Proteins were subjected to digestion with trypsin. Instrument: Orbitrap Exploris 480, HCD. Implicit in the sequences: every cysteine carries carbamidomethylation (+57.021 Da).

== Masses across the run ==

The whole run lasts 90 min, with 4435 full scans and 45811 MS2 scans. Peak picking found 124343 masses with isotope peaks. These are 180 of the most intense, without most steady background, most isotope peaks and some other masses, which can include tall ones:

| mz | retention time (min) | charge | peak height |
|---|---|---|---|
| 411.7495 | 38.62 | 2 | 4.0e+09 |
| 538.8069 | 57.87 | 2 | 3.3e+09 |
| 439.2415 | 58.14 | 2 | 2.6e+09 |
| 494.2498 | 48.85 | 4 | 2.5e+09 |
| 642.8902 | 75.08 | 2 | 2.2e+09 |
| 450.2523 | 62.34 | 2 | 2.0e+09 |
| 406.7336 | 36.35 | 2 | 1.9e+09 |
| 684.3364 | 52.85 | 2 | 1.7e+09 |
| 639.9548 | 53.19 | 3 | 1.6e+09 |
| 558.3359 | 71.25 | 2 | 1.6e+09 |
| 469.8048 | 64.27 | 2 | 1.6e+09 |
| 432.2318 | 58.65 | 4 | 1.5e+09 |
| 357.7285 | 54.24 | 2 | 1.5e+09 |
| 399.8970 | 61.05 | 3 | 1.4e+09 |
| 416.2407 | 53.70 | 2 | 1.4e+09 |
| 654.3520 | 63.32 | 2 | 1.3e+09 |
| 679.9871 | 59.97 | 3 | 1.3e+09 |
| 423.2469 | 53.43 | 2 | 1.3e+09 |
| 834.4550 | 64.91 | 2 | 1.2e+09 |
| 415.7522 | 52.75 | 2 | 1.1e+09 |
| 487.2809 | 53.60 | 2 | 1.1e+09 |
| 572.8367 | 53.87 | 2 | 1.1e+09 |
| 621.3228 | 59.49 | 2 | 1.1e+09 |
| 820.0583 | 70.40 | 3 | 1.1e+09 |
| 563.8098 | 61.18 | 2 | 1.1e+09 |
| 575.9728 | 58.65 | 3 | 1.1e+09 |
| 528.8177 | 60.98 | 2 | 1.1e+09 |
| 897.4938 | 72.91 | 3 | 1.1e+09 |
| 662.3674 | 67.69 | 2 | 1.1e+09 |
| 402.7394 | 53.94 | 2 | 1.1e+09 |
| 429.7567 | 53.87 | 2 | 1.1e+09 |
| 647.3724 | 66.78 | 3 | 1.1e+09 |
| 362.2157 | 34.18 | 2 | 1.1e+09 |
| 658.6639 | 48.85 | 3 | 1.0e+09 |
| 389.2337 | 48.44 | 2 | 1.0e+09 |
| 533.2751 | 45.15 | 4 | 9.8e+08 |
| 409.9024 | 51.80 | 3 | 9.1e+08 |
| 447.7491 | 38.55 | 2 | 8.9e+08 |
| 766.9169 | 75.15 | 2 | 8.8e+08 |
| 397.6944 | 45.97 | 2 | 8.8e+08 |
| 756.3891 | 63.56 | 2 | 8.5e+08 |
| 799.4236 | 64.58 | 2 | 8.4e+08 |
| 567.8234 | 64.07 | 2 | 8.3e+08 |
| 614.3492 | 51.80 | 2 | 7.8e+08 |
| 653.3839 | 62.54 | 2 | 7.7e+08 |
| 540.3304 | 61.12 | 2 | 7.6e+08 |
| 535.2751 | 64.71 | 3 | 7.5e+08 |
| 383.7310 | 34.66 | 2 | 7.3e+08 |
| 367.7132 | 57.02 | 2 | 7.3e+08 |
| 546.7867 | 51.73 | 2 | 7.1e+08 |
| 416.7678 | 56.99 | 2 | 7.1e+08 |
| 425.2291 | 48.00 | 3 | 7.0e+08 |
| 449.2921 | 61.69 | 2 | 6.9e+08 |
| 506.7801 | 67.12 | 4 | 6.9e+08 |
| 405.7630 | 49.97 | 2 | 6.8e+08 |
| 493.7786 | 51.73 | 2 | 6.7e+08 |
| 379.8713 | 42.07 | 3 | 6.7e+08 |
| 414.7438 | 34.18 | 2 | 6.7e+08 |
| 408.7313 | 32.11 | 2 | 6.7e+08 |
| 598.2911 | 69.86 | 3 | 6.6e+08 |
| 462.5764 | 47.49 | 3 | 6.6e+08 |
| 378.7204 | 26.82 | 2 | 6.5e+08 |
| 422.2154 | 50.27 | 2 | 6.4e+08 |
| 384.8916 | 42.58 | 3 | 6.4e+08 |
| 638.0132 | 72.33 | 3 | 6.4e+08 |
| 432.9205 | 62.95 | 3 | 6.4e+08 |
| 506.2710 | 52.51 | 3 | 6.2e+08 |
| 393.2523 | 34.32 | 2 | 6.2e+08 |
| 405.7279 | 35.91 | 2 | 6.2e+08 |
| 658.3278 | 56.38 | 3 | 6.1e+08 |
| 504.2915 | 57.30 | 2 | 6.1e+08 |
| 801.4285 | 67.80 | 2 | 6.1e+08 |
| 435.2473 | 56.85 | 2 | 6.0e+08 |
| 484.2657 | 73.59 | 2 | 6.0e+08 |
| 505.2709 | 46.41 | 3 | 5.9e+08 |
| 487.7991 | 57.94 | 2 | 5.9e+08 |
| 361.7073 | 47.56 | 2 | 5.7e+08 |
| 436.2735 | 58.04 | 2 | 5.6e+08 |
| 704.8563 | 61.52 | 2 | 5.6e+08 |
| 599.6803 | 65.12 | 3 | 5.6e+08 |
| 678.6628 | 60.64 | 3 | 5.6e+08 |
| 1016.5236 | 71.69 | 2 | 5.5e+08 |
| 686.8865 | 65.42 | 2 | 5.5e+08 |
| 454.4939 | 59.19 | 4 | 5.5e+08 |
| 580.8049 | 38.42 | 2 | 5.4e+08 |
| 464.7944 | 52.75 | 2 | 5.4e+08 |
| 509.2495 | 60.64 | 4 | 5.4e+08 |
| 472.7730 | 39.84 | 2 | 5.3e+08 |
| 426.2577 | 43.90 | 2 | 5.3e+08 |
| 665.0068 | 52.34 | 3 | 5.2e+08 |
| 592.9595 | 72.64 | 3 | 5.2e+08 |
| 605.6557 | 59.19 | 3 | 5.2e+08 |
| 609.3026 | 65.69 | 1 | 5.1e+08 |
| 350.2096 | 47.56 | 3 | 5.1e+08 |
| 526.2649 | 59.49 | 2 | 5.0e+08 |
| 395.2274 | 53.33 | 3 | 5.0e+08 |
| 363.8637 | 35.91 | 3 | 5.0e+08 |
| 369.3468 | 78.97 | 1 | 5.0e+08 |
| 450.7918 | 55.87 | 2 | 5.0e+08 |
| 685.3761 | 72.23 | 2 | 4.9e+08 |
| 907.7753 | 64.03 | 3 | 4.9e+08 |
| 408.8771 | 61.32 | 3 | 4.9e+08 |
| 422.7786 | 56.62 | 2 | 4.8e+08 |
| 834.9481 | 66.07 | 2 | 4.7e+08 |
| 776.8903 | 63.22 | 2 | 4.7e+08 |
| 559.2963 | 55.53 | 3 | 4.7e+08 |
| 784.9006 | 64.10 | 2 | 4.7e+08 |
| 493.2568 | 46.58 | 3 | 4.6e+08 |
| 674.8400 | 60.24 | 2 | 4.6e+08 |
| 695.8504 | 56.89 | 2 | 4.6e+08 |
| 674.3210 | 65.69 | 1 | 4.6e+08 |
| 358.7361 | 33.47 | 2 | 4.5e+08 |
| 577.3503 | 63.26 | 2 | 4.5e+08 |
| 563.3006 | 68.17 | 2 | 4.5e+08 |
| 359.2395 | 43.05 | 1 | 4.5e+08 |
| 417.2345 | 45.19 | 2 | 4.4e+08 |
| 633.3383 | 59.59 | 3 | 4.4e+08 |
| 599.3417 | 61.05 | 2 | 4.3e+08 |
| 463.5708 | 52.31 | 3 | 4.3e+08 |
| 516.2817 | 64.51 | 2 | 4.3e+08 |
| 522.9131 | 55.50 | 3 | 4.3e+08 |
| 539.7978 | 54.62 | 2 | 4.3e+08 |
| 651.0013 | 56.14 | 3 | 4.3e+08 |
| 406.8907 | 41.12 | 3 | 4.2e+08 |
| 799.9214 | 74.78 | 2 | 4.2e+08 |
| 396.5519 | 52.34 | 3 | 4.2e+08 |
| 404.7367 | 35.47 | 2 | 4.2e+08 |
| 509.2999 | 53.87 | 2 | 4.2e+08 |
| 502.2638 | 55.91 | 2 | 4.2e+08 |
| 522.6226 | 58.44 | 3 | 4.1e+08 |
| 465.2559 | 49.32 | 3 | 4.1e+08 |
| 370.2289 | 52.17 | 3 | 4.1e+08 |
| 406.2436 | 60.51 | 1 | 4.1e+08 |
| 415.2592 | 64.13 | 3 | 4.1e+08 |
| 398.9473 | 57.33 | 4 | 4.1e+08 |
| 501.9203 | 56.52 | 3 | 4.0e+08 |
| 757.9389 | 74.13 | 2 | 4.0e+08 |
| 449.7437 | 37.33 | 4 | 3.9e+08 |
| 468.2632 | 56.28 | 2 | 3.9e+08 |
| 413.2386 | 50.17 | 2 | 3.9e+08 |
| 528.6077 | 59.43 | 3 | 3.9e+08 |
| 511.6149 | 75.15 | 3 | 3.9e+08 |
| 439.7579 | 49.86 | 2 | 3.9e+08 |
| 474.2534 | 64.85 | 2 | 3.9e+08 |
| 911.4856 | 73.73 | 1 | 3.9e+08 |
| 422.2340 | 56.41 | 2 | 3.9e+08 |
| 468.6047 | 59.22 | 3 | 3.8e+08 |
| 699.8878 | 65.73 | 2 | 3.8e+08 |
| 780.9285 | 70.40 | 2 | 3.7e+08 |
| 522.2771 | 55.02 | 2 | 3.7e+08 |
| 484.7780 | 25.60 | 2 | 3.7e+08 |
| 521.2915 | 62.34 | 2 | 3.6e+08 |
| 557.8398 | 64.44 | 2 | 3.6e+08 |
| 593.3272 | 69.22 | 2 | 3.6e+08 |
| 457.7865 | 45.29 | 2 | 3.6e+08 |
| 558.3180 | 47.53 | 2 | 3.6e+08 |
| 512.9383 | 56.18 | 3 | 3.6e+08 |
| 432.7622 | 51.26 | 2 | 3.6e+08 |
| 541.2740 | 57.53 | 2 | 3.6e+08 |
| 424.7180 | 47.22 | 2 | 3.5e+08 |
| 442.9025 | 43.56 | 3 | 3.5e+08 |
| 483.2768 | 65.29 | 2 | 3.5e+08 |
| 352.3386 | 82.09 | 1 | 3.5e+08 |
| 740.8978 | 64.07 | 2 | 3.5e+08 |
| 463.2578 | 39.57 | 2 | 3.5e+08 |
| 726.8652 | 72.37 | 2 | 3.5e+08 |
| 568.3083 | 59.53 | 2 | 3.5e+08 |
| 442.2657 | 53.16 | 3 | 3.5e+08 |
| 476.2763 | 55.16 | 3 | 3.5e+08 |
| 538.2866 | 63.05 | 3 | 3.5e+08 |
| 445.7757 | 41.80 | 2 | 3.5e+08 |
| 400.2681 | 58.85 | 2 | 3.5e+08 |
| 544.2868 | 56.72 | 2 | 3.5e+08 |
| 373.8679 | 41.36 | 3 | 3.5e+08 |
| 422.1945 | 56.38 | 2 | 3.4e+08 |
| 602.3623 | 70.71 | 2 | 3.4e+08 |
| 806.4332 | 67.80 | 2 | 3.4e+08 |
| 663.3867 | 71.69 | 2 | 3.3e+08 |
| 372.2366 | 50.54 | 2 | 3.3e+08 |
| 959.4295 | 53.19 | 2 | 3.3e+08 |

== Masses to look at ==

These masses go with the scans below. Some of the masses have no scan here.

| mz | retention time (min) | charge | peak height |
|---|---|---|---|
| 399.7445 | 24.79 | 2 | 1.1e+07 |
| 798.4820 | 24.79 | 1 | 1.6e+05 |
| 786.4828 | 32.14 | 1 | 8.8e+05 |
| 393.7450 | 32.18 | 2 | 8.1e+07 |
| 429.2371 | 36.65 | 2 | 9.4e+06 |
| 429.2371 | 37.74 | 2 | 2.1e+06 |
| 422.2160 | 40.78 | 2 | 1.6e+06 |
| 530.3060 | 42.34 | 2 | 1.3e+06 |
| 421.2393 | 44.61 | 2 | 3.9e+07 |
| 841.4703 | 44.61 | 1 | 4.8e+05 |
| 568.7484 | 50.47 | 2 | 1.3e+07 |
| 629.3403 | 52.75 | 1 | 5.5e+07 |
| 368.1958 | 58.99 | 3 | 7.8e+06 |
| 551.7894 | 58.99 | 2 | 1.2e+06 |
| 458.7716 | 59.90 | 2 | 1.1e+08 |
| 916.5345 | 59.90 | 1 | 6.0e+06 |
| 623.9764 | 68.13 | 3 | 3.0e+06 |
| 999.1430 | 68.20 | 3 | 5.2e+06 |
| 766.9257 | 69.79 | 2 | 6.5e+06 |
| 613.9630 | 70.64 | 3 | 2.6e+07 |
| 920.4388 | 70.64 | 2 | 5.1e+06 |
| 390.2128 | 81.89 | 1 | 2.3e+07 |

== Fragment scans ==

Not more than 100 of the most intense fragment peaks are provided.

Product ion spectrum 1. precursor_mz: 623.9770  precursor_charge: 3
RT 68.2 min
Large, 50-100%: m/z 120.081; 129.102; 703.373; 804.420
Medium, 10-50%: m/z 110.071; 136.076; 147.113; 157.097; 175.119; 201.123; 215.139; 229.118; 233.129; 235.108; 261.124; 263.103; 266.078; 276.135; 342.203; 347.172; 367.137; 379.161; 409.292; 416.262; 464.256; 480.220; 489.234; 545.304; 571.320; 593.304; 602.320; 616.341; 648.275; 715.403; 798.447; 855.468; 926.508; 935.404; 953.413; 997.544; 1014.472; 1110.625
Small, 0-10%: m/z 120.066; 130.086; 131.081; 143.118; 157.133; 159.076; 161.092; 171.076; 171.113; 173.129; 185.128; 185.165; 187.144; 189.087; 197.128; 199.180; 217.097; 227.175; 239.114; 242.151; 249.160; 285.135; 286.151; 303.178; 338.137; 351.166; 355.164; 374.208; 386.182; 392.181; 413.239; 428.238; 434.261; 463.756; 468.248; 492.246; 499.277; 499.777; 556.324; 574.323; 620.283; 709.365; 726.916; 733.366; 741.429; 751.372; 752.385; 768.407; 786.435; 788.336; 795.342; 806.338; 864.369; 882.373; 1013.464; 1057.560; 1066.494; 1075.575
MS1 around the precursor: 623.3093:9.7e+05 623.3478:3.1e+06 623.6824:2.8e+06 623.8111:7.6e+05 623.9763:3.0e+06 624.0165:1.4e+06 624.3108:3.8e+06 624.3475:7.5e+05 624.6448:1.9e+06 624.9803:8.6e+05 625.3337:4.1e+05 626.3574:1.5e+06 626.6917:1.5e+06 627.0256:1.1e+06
Annotated peaks:
* 110.071 = imm(H)
* 120.081 = imm(F)
* 175.119 = y1
* 235.108 = a2
* 263.103 = b2
* 286.151 = y2-NH3
* 303.178 = y2
* 386.182 = internal FTH
* 416.262 = y3
* 545.304 = y4
* 616.341 = y5
* 620.283 = a5
* 648.275 = b5
* 703.373 = y6
* 795.342 = b6
* 804.420 = y7
* 864.369 = b7-H2O
* 882.373 = b7
* 935.404 = b8-H2O
* 953.413 = b8
* 1057.560 = y10-H2O
* 1066.494 = b9
* 1075.575 = y10
Call: FDFTHFSALTSAELQR 0.99

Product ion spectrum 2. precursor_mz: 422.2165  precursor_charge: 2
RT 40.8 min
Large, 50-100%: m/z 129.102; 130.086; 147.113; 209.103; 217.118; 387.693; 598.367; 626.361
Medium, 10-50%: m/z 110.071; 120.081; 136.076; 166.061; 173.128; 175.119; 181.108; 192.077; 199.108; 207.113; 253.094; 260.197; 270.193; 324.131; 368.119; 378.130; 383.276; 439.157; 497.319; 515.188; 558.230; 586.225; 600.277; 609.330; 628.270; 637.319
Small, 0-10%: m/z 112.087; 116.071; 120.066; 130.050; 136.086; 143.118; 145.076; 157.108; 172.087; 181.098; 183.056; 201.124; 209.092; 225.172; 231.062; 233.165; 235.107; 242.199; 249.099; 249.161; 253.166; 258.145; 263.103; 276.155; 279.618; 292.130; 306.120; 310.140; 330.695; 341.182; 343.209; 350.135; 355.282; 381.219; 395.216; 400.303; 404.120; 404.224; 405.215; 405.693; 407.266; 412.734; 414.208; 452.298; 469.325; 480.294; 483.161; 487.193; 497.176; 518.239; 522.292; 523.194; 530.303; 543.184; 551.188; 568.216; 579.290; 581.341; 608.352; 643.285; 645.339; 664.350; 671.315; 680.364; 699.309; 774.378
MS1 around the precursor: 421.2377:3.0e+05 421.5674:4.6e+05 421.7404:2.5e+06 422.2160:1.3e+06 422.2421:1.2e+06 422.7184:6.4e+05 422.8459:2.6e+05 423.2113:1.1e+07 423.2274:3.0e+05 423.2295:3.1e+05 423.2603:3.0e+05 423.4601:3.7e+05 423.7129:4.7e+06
Annotated peaks:
* 129.102 = y1-H2O
* 130.086 = y1-NH3
* 136.076 = imm(Y)
* 147.113 = y1
* 207.113 = a2
* 235.107 = b2
* 258.145 = y2-H2O
* 276.155 = y2
* 292.130 = b3
* 609.330 = y5
* 680.364 = y6
Call: YAGYIEK 0.90

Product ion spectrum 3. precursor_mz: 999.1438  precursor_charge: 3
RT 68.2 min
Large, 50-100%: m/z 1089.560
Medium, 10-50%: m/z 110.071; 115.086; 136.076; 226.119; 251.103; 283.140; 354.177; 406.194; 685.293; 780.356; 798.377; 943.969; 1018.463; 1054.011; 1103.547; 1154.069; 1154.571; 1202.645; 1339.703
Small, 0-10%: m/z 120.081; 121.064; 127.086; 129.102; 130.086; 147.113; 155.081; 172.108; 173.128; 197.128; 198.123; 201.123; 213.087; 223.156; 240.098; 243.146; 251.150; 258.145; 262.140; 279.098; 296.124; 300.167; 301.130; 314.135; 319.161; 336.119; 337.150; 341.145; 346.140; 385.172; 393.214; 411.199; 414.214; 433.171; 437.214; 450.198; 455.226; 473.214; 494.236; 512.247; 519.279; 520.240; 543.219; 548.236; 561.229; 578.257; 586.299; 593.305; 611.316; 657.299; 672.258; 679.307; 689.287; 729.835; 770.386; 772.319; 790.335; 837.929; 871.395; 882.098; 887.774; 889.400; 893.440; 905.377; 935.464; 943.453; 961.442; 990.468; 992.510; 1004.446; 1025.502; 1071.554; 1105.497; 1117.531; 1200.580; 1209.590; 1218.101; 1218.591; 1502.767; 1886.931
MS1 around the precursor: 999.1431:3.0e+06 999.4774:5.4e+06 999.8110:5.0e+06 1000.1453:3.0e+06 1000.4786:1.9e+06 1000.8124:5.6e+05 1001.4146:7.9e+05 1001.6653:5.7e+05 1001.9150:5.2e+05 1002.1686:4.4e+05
Annotated peaks:
* 110.071 = imm(H)
* 127.086 = internal GP-CO
* 129.102 = y1-H2O
* 130.086 = y1-NH3
* 136.076 = imm(Y)
* 147.113 = y1
* 155.081 = internal GP
* 173.128 = internal TV-CO
* 197.128 = internal PV
* 198.123 = internal PQ-CO
* 201.123 = internal TV
* 213.087 = internal PD
* 223.156 = internal HL-CO
* 226.119 = internal PQ
* 251.103 = a2
* 251.150 = internal HL
* 258.145 = internal TVG
* 262.140 = y2
* 279.098 = b2
* 283.140 = internal GPQ
* 296.124 = internal PDT-H2O
* 301.130 = internal YH
* 314.135 = internal PDT
* 319.161 = y3
* 336.119 = b3
* 354.177 = internal PQQ
* 385.172 = internal PDTA
* 406.194 = y4
* 411.199 = internal GPQQ
* 414.214 = internal YHL
* 433.171 = b4
* 455.226 = internal PQQT
* 473.214 = internal TAYH
* 519.279 = y5
* 543.219 = b5-H2O
* 548.236 = internal PDTAY
* 561.229 = b5
* 611.316 = internal PQQTVG
* 672.258 = b6-NH3
* 679.307 = y6
* 685.293 = internal PDTAYH
* 689.287 = b6
* 772.319 = b7-H2O
* 780.356 = y7
* 790.335 = b7
* 837.929 = y15²⁺
* 871.395 = b8-H2O
* 889.400 = b8
* 893.440 = y8
* 935.464 = y17-NH3²⁺
* 943.969 = y17²⁺
* 992.510 = y9
* 1025.502 = y18²⁺
* 1054.011 = y19²⁺
* 1071.554 = y10-H2O
* 1089.560 = y10
* 1103.547 = y20²⁺
* 1154.069 = y21²⁺
* 1154.571 = y21²⁺ iso1
* 1202.645 = y11
* 1209.590 = y22-NH3²⁺
* 1218.101 = y22²⁺
* 1339.703 = y12
* 1502.767 = y13
* 1886.931 = y17
Call: DYGPQQTVGYPDTAYHLPVITCLSGDK 0.99

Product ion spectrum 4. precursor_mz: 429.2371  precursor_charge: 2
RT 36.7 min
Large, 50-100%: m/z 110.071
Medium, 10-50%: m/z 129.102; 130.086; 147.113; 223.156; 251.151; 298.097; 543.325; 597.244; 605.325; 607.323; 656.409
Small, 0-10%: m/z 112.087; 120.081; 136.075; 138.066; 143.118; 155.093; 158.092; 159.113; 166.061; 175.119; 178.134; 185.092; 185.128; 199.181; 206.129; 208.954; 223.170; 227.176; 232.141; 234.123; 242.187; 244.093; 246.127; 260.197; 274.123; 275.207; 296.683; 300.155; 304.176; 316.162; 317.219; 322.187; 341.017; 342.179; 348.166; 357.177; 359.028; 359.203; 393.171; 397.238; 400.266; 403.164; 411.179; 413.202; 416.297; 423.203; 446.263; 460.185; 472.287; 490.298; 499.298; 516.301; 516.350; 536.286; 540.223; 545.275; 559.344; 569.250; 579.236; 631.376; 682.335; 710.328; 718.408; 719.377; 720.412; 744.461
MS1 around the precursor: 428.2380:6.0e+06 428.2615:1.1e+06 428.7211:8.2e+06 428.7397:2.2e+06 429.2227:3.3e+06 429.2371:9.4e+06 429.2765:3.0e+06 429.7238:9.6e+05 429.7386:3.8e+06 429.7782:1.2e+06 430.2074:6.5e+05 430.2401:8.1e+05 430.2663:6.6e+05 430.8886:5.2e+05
Annotated peaks:
* 110.071 = imm(H)
* 112.087 = imm(R-NH3)
* 158.092 = y1-NH3
* 175.119 = y1
* 185.128 = internal IA
* 223.156 = a2
* 251.151 = b2
* 304.176 = b3-H2O
* 322.187 = b3
* 342.179 = b6²⁺
* 359.203 = y3-CH4SO
* 397.238 = p-CH4SO²⁺
* 423.203 = y3
* 472.287 = y4-CH4SO
* 536.286 = y4
* 543.325 = y5-CH4SO
* 607.323 = y5
* 656.409 = y6-CH4SO
* 720.412 = y6
Call: HIALTM[Oxidation]R 0.99
Likely co-fragmented peptide: HCLEGLK/2 at m/z 428.72, with y1 147.113, y2 260.197, b2 298.097, y3 317.219, b3 411.179, y4 446.263, b4 540.223, y5 559.344, b5 597.244, b6 710.328, y6 719.377

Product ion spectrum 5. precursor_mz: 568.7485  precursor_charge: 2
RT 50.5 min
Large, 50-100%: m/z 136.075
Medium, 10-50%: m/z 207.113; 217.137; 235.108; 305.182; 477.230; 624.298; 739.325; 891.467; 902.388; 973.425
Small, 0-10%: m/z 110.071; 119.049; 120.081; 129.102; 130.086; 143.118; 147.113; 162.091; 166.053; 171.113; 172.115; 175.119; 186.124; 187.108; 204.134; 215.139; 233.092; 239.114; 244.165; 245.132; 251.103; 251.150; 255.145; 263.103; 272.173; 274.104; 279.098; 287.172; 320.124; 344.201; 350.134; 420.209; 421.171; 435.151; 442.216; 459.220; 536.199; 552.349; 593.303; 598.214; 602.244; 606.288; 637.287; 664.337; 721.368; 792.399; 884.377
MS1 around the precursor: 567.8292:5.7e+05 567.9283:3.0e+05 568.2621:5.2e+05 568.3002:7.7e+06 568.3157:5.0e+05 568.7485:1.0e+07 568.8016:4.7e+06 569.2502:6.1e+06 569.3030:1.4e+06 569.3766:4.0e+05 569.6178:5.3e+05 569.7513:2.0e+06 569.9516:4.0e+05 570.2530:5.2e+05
Annotated peaks:
* 120.081 = imm(F)
* 129.102 = y1-H2O
* 130.086 = y1-NH3
* 136.075 = imm(Y)
* 147.113 = y1
* 186.124 = y2-H2O
* 187.108 = y2-NH3
* 204.134 = y2
* 207.113 = a2
* 235.108 = b2
* 251.103 = internal YD-CO
* 263.103 = internal DF
* 274.104 = internal GDT
* 279.098 = internal YD
* 287.172 = y3-H2O
* 305.182 = y3
* 320.124 = internal DFG
* 350.134 = internal AYD
* 420.209 = y4
* 421.171 = internal FGDT
* 435.151 = internal DFGD
* 459.220 = y5-H2O
* 477.230 = y5
* 606.288 = y6-H2O
* 624.298 = y6
* 739.325 = y7
* 884.377 = y8-H2O
* 902.388 = y8
* 973.425 = y9
Call: YAYDFGDTGK 0.99
Likely co-fragmented peptide: MIVAGASAYPR/2 at m/z 568.30, with y1 175.119, b2 245.132, y2 272.173, b3 344.201, y5 593.303, y6 664.337, y8 792.399, y9 891.467

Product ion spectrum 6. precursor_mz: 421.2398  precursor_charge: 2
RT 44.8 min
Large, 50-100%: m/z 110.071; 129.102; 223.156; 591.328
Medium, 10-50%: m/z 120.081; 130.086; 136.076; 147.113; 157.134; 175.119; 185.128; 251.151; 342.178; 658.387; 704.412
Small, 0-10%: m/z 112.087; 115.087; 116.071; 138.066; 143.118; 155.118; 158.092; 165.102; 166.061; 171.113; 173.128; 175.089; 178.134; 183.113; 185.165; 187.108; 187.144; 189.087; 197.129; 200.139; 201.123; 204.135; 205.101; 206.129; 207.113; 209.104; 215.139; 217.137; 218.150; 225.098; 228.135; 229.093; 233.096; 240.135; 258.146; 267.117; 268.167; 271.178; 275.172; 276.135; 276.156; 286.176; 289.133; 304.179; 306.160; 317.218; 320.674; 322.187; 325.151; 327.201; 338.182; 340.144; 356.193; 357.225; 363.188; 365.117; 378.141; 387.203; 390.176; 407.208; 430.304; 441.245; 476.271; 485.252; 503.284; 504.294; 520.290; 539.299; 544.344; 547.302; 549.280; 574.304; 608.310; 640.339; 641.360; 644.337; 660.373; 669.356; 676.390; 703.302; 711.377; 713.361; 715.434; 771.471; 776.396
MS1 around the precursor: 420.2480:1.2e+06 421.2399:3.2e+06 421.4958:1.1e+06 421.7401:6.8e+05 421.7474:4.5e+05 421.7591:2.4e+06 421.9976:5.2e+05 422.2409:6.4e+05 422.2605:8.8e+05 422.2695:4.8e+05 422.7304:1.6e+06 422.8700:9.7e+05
Compared with scan 4, this peptide measures about 15.99 Da lighter. Shared peaks include scan 4's b2, b3 and y1. Shifted by that mass: that scan's y3 to 407.208, y4 to 520.290, y5 to 591.328, y6 to 704.412.
Annotated peaks:
* 110.071 = imm(H)
* 112.087 = imm(R-NH3)
* 157.134 = internal IA-CO
* 158.092 = y1-NH3
* 175.119 = y1
* 185.128 = internal IA
* 187.144 = internal LT-CO
* 197.129 = internal LT-H2O
* 205.101 = internal TM-CO
* 215.139 = internal LT
* 223.156 = a2
* 233.096 = internal TM
* 251.151 = b2
* 268.167 = internal ALT-H2O
* 286.176 = internal ALT
* 289.133 = y2-NH3
* 304.179 = b3-H2O
* 306.160 = y2
* 322.187 = b3
* 390.176 = y3-NH3
* 407.208 = y3
* 520.290 = y4
* 574.304 = y5-NH3
* 591.328 = y5
* 704.412 = y6
Call: HIALTMR 0.99

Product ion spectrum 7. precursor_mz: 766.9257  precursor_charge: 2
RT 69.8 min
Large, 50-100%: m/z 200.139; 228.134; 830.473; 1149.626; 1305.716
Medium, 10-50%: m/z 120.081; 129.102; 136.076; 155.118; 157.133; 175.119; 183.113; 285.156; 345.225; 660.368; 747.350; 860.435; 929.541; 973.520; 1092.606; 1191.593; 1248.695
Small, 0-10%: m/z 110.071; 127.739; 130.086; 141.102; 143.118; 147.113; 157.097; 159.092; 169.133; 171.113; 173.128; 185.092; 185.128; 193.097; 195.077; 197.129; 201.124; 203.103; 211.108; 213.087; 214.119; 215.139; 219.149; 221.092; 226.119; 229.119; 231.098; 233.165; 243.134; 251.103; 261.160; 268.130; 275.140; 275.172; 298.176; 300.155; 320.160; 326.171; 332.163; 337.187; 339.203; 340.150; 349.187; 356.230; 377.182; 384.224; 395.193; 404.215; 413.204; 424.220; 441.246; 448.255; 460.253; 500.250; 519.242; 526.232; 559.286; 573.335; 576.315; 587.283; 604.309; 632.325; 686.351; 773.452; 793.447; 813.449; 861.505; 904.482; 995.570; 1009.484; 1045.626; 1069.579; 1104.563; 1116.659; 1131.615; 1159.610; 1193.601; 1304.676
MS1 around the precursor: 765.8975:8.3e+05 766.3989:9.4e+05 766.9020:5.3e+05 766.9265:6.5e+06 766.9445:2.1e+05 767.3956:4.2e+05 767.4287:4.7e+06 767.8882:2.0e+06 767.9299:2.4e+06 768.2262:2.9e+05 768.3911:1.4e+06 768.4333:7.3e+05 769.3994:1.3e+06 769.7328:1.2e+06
Annotated peaks:
* 129.102 = internal GV-CO
* 136.076 = imm(Y)
* 143.118 = internal IG-CO
* 157.097 = internal GV
* 171.113 = internal IG
* 173.128 = internal IS-CO
* 175.119 = y1
* 183.113 = internal IS-H2O
* 193.097 = internal GY-CO
* 200.139 = a2
* 201.124 = internal IS
* 211.108 = b2-NH3
* 214.119 = internal GVG
* 221.092 = internal GY
* 228.134 = b2
* 229.119 = internal LD
* 268.130 = b3-NH3
* 285.156 = b3
* 320.160 = internal VGY
* 345.225 = y3
* 356.230 = a4
* 377.182 = internal GVGY
* 384.224 = b4
* 424.220 = b5-NH3
* 441.246 = b5
* 460.253 = y4
* 573.335 = y5
* 576.315 = a6
* 587.283 = b6-NH3
* 604.309 = b6
* 660.368 = y6
* 686.351 = b7-NH3
* 773.452 = y7
* 813.449 = y8-NH3
* 830.473 = y8
* 929.541 = y9
* 1092.606 = y10
* 1131.615 = y11-H2O
* 1149.626 = y11
* 1248.695 = y12
* 1305.716 = y13
Call: NIGVGYVGISLDGLR 0.99
Likely co-fragmented peptide: ETLSMLLDIDEGAK/2 at m/z 767.89, with y1 147.113, b2 231.098, y3 275.172, y4 404.215, y5 519.242, y6 632.325, y7 747.350, y8 860.435, y9 973.520, y10 1104.563, y11 1191.593, y12 1304.676

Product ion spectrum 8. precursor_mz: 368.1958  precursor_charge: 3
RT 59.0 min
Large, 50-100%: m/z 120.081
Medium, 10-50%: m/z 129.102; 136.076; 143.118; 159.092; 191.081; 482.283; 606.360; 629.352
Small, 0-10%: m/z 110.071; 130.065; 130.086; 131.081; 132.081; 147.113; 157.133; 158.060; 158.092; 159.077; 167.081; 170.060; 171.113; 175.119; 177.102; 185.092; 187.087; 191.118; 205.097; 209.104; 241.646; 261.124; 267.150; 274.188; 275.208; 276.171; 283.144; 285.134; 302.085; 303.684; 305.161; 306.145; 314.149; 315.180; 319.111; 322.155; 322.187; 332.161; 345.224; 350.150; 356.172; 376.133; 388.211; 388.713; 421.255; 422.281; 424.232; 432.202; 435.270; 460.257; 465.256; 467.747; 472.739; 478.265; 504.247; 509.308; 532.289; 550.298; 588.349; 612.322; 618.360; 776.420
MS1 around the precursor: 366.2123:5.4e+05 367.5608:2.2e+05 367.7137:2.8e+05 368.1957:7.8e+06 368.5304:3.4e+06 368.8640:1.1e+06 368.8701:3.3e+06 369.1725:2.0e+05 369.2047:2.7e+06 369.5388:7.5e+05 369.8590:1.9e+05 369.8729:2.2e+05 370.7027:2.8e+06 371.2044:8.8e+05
Annotated peaks:
* 120.081 = imm(F)
* 129.102 = y1-H2O
* 130.086 = y1-NH3
* 136.076 = imm(Y)
* 147.113 = y1
* 159.092 = imm(W)
* 167.081 = internal PS-H2O
* 185.092 = internal PS
* 275.208 = y2
* 276.171 = internal FK
* 283.144 = a2
* 303.684 = y5²⁺
* 314.149 = internal PSF-H2O
* 322.155 = internal YW-CO
* 332.161 = internal PSF
* 350.150 = internal YW
* 388.211 = y6-NH3²⁺
* 422.281 = y3
* 460.257 = internal PSFK
* 509.308 = y4
* 588.349 = y5-H2O
* 606.360 = y5
Call: FYWPSFKK 0.99

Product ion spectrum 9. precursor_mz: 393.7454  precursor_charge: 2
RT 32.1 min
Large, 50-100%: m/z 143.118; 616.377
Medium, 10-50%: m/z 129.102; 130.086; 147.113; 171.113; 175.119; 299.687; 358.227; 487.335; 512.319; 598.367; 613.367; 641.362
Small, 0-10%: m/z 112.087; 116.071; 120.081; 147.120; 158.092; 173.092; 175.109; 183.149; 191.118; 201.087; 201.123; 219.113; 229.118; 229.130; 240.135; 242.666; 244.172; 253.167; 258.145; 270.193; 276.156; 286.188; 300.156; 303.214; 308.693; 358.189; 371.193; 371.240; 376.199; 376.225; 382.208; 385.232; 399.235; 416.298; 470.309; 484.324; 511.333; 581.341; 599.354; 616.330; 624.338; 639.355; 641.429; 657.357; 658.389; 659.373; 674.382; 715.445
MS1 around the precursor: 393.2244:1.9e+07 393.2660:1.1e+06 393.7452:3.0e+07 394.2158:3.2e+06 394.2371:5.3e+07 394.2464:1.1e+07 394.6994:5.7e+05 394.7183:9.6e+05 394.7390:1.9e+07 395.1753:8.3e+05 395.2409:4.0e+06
Annotated peaks:
* 112.087 = imm(R-NH3)
* 143.118 = a2
* 158.092 = y1-NH3
* 171.113 = b2
* 173.092 = internal EA-CO
* 175.119 = y1
* 201.087 = internal EA
* 201.123 = internal VE-CO
* 229.118 = internal VE
* 244.172 = y4²⁺
* 286.188 = y2-NH3
* 299.687 = y5-H2O²⁺
* 300.156 = b3
* 303.214 = y2
* 308.693 = y5²⁺
* 358.227 = y6²⁺
* 371.193 = b4
* 385.232 = p-NH3²⁺
* 416.298 = y3
* 470.309 = y4-NH3
* 487.335 = y4
* 598.367 = y5-H2O
* 599.354 = y5-NH3
* 616.377 = y5
* 715.445 = y6
Call: AVEALKR 0.99

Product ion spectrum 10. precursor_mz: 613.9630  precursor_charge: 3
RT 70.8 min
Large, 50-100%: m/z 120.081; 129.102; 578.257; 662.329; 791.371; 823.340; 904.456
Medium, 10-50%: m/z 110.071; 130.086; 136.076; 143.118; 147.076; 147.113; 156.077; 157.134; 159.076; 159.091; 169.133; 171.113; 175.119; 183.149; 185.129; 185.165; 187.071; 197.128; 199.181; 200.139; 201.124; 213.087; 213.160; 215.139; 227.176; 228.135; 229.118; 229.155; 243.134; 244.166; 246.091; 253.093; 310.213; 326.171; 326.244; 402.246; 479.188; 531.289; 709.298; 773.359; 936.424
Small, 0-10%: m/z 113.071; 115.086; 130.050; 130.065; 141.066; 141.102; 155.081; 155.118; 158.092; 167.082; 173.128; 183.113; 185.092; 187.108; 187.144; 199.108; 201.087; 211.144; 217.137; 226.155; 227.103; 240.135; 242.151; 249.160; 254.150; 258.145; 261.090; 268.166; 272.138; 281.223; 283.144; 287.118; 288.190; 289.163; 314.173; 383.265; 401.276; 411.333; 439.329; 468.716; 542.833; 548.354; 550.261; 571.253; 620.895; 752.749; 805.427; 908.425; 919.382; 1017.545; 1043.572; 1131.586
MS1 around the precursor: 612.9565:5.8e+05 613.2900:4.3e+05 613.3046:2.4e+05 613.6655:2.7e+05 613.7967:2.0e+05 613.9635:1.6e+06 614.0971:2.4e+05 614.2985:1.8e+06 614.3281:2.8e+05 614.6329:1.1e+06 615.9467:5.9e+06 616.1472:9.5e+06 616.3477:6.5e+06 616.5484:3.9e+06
Annotated peaks:
* 110.071 = imm(H)
* 158.092 = y1-NH3
* 175.119 = y1
* 253.093 = b2
* 272.138 = y2-NH3
* 289.163 = y2
* 326.171 = internal PEV
* 402.246 = y3
* 468.716 = b8²⁺
* 479.188 = b4
* 531.289 = y4
* 550.261 = a5
* 571.253 = internal PEVMN
* 578.257 = b5
* 662.329 = y5
* 709.298 = b6
* 773.359 = y6-H2O
* 791.371 = y6
* 823.340 = b7
* 904.456 = y7
* 908.425 = a8
* 936.424 = b8
* 1017.545 = y8
* 1131.586 = y9
Call: HDPEVMNIIEMELNR 0.99

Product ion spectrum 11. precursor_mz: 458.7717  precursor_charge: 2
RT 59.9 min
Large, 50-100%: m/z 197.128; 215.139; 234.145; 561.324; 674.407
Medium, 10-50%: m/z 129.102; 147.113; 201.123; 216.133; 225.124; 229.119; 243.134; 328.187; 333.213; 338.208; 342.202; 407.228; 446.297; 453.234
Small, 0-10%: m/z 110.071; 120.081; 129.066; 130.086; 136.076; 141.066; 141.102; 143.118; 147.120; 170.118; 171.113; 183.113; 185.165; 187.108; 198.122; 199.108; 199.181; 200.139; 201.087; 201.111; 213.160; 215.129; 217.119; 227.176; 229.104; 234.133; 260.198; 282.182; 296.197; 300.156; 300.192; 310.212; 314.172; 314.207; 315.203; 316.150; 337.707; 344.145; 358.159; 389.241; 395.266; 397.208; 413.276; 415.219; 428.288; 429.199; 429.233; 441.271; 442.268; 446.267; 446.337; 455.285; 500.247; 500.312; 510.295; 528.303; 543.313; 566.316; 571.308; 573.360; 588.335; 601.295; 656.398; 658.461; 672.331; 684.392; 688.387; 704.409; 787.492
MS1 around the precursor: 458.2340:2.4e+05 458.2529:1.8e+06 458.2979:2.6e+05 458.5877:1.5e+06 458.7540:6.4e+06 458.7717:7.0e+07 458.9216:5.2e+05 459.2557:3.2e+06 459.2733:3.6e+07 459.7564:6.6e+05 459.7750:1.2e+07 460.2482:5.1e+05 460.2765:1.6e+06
Annotated peaks:
* 129.102 = y1-H2O
* 130.086 = y1-NH3
* 147.113 = y1
* 185.165 = internal LV-CO
* 187.108 = internal VS
* 199.181 = internal LL-CO
* 201.123 = internal LD-CO
* 213.160 = internal LV
* 215.139 = a2
* 216.133 = y2-H2O
* 217.119 = y2-NH3
* 225.124 = b2-H2O
* 227.176 = internal LL
* 229.119 = internal LD
* 234.145 = y2
* 243.134 = b2
* 282.182 = internal LVS-H2O
* 300.192 = internal LVS
* 315.203 = y3-H2O
* 328.187 = internal DLV
* 333.213 = y3
* 337.707 = y6²⁺
* 338.208 = b3-H2O
* 342.202 = internal LLD
* 415.219 = internal DLVS
* 428.288 = y4-H2O
* 441.271 = internal LDLV
* 446.297 = y4
* 453.234 = b4-H2O
* 455.285 = internal LLDL
* 543.313 = y5-H2O
* 561.324 = y5
* 566.316 = b5-H2O
* 656.398 = y6-H2O
* 674.407 = y6
* 787.492 = y7
Call: ELLDLVSK 0.99

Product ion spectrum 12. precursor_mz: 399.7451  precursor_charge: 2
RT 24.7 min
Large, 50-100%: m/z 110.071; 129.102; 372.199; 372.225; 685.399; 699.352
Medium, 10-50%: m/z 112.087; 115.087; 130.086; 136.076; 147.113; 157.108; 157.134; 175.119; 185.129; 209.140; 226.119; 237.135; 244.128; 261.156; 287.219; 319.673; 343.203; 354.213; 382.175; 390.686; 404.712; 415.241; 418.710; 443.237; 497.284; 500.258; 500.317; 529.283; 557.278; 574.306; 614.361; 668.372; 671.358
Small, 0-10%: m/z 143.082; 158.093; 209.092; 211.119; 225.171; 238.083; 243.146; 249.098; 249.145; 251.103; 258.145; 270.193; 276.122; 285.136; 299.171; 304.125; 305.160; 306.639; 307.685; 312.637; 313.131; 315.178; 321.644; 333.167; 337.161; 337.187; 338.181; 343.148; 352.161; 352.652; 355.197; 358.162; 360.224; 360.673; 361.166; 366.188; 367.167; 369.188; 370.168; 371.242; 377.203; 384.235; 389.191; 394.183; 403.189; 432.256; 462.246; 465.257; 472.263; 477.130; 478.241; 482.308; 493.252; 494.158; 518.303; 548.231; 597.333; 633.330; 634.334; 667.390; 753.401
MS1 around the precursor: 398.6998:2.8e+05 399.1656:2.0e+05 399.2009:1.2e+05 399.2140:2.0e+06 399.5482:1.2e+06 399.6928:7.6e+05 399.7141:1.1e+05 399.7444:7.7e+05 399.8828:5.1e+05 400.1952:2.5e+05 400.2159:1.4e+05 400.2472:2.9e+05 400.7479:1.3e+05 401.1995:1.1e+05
Annotated peaks:
* 129.102 = y1-H2O
* 130.086 = y1-NH3
* 147.113 = y1
* 157.134 = a2
* 185.129 = b2
* 258.145 = y2-NH3
* 299.171 = b3
* 307.685 = y5²⁺
* 343.203 = y6²⁺
* 354.213 = y3-H2O
* 355.197 = y3-NH3
* 372.225 = y3
* 482.308 = y4-H2O
* 500.317 = y4
* 597.333 = y5-NH3
* 614.361 = y5
* 668.372 = y6-NH3
* 685.399 = y6
Call: LANKPQK 0.99

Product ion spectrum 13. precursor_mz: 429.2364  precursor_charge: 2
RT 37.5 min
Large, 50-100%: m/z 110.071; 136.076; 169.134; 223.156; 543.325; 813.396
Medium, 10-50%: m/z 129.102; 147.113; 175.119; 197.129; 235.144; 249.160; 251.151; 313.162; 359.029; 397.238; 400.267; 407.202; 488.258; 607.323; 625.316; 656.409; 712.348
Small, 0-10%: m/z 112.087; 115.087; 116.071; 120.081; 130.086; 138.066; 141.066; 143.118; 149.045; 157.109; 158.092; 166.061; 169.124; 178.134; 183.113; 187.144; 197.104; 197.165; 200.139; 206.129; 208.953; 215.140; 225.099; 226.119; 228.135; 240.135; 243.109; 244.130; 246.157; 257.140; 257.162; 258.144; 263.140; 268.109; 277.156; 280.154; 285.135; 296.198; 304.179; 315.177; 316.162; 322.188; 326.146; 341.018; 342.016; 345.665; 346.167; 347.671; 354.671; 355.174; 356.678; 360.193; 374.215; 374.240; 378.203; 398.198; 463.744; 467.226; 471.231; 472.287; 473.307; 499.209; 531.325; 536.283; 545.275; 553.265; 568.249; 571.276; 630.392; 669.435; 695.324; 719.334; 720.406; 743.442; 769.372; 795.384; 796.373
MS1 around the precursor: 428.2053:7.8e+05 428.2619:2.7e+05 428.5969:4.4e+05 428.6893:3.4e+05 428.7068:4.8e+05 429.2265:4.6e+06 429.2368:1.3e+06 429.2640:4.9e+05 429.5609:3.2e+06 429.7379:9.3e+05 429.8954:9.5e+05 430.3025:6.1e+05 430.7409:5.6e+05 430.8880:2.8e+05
The same precursor as scan 4. The peaks in common include that scan's b2, b3, y1, y4, y5 and y6.
Annotated peaks:
* 110.071 = imm(H)
* 112.087 = imm(R-NH3)
* 157.109 = y1-H2O
* 158.092 = y1-NH3
* 175.119 = y1
* 223.156 = a2
* 251.151 = b2
* 304.179 = b3-H2O
* 322.188 = b3
* 397.238 = p-CH4SO²⁺
* 472.287 = y4-CH4SO
* 536.283 = y4
* 543.325 = y5-CH4SO
* 607.323 = y5
* 656.409 = y6-CH4SO
* 720.406 = y6
Call: HIALTM[Oxidation]R 0.95

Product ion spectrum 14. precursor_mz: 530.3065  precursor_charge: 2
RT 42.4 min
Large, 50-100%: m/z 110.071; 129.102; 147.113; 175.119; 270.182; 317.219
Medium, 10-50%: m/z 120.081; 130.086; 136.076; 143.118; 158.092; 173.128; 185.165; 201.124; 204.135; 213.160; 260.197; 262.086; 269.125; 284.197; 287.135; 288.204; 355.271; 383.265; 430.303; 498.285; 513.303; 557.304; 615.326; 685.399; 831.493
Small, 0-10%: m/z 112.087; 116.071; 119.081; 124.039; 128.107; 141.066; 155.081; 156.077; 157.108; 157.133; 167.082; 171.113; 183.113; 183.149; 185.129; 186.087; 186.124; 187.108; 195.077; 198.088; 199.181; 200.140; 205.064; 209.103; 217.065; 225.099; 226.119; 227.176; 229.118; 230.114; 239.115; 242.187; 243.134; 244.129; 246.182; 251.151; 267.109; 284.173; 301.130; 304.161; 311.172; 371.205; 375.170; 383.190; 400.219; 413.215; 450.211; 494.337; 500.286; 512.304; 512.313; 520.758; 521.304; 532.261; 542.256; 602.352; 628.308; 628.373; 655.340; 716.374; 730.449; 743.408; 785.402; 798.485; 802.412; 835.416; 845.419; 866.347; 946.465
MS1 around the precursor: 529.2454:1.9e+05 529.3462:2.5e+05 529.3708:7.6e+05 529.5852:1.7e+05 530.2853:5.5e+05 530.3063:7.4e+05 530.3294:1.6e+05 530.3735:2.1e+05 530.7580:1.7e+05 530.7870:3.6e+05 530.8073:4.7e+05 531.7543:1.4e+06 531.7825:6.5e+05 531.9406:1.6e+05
Annotated peaks:
* 129.102 = y1-H2O
* 130.086 = y1-NH3
* 147.113 = y1
* 186.124 = y2-H2O
* 187.108 = y2-NH3
* 201.124 = a2
* 204.135 = y2
* 229.118 = b2
* 284.197 = internal LLG
* 317.219 = y3
* 430.303 = y4
* 521.304 = p-H2O²⁺
* 602.352 = y6
* 730.449 = y7
* 831.493 = y8
Call: EVTKGDLLGK 0.95

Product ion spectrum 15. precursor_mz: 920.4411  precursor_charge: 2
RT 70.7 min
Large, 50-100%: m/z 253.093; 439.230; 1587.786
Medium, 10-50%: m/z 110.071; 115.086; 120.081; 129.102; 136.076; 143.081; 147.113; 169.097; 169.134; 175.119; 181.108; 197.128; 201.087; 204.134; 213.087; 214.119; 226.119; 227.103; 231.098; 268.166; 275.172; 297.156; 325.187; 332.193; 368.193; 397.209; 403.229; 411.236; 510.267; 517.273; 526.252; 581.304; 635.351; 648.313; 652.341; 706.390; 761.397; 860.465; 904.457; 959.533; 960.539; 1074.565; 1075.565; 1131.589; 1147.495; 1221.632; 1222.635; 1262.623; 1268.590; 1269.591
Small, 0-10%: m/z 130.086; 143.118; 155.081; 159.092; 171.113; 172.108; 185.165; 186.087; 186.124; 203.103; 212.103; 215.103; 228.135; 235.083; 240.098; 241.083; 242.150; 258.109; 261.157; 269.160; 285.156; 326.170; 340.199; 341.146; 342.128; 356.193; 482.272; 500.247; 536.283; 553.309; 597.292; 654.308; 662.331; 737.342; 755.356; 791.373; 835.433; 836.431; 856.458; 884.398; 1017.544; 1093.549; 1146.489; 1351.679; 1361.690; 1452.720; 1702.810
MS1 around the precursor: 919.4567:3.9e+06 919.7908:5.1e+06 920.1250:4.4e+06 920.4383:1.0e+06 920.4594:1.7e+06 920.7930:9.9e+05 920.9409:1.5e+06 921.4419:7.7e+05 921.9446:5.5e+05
Same neutral mass as scan 10, in a different charge state and at about the same time. Recurring here: scan 10's b2, y1, y5, y6, y7, y8 and y9.
Annotated peaks:
* 110.071 = imm(H)
* 175.119 = y1
* 235.083 = b2-H2O
* 253.093 = b2
* 662.331 = y5
* 791.373 = y6
* 904.457 = y7
* 1017.544 = y8
* 1131.589 = y9
* 1262.623 = y10
* 1361.690 = y11
* 1587.786 = y13
* 1702.810 = y14
Call: HDPEVMNIIEMELNR 0.99

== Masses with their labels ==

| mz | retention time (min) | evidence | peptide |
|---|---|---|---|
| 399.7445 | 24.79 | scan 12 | LANKPQK |
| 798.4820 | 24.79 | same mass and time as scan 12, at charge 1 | LANKPQK |
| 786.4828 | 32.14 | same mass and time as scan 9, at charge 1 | AVEALKR |
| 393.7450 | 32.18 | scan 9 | AVEALKR |
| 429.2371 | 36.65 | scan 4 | HIALTM[Oxidation]R |
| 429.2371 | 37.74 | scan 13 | HIALTM[Oxidation]R |
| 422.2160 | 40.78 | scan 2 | YAGYIEK |
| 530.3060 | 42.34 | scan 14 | EVTKGDLLGK |
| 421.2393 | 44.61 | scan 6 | HIALTMR |
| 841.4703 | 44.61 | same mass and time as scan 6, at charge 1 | HIALTMR |
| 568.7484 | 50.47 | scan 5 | YAYDFGDTGK |
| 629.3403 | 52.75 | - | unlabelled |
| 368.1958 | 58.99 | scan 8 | FYWPSFKK |
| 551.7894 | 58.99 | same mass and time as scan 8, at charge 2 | FYWPSFKK |
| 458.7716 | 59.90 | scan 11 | ELLDLVSK |
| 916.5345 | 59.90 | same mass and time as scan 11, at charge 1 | ELLDLVSK |
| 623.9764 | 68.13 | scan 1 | FDFTHFSALTSAELQR |
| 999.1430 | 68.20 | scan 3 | DYGPQQTVGYPDTAYHLPVITCLSGDK |
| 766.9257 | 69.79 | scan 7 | NIGVGYVGISLDGLR |
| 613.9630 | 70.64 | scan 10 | HDPEVMNIIEMELNR |
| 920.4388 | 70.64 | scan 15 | HDPEVMNIIEMELNR |
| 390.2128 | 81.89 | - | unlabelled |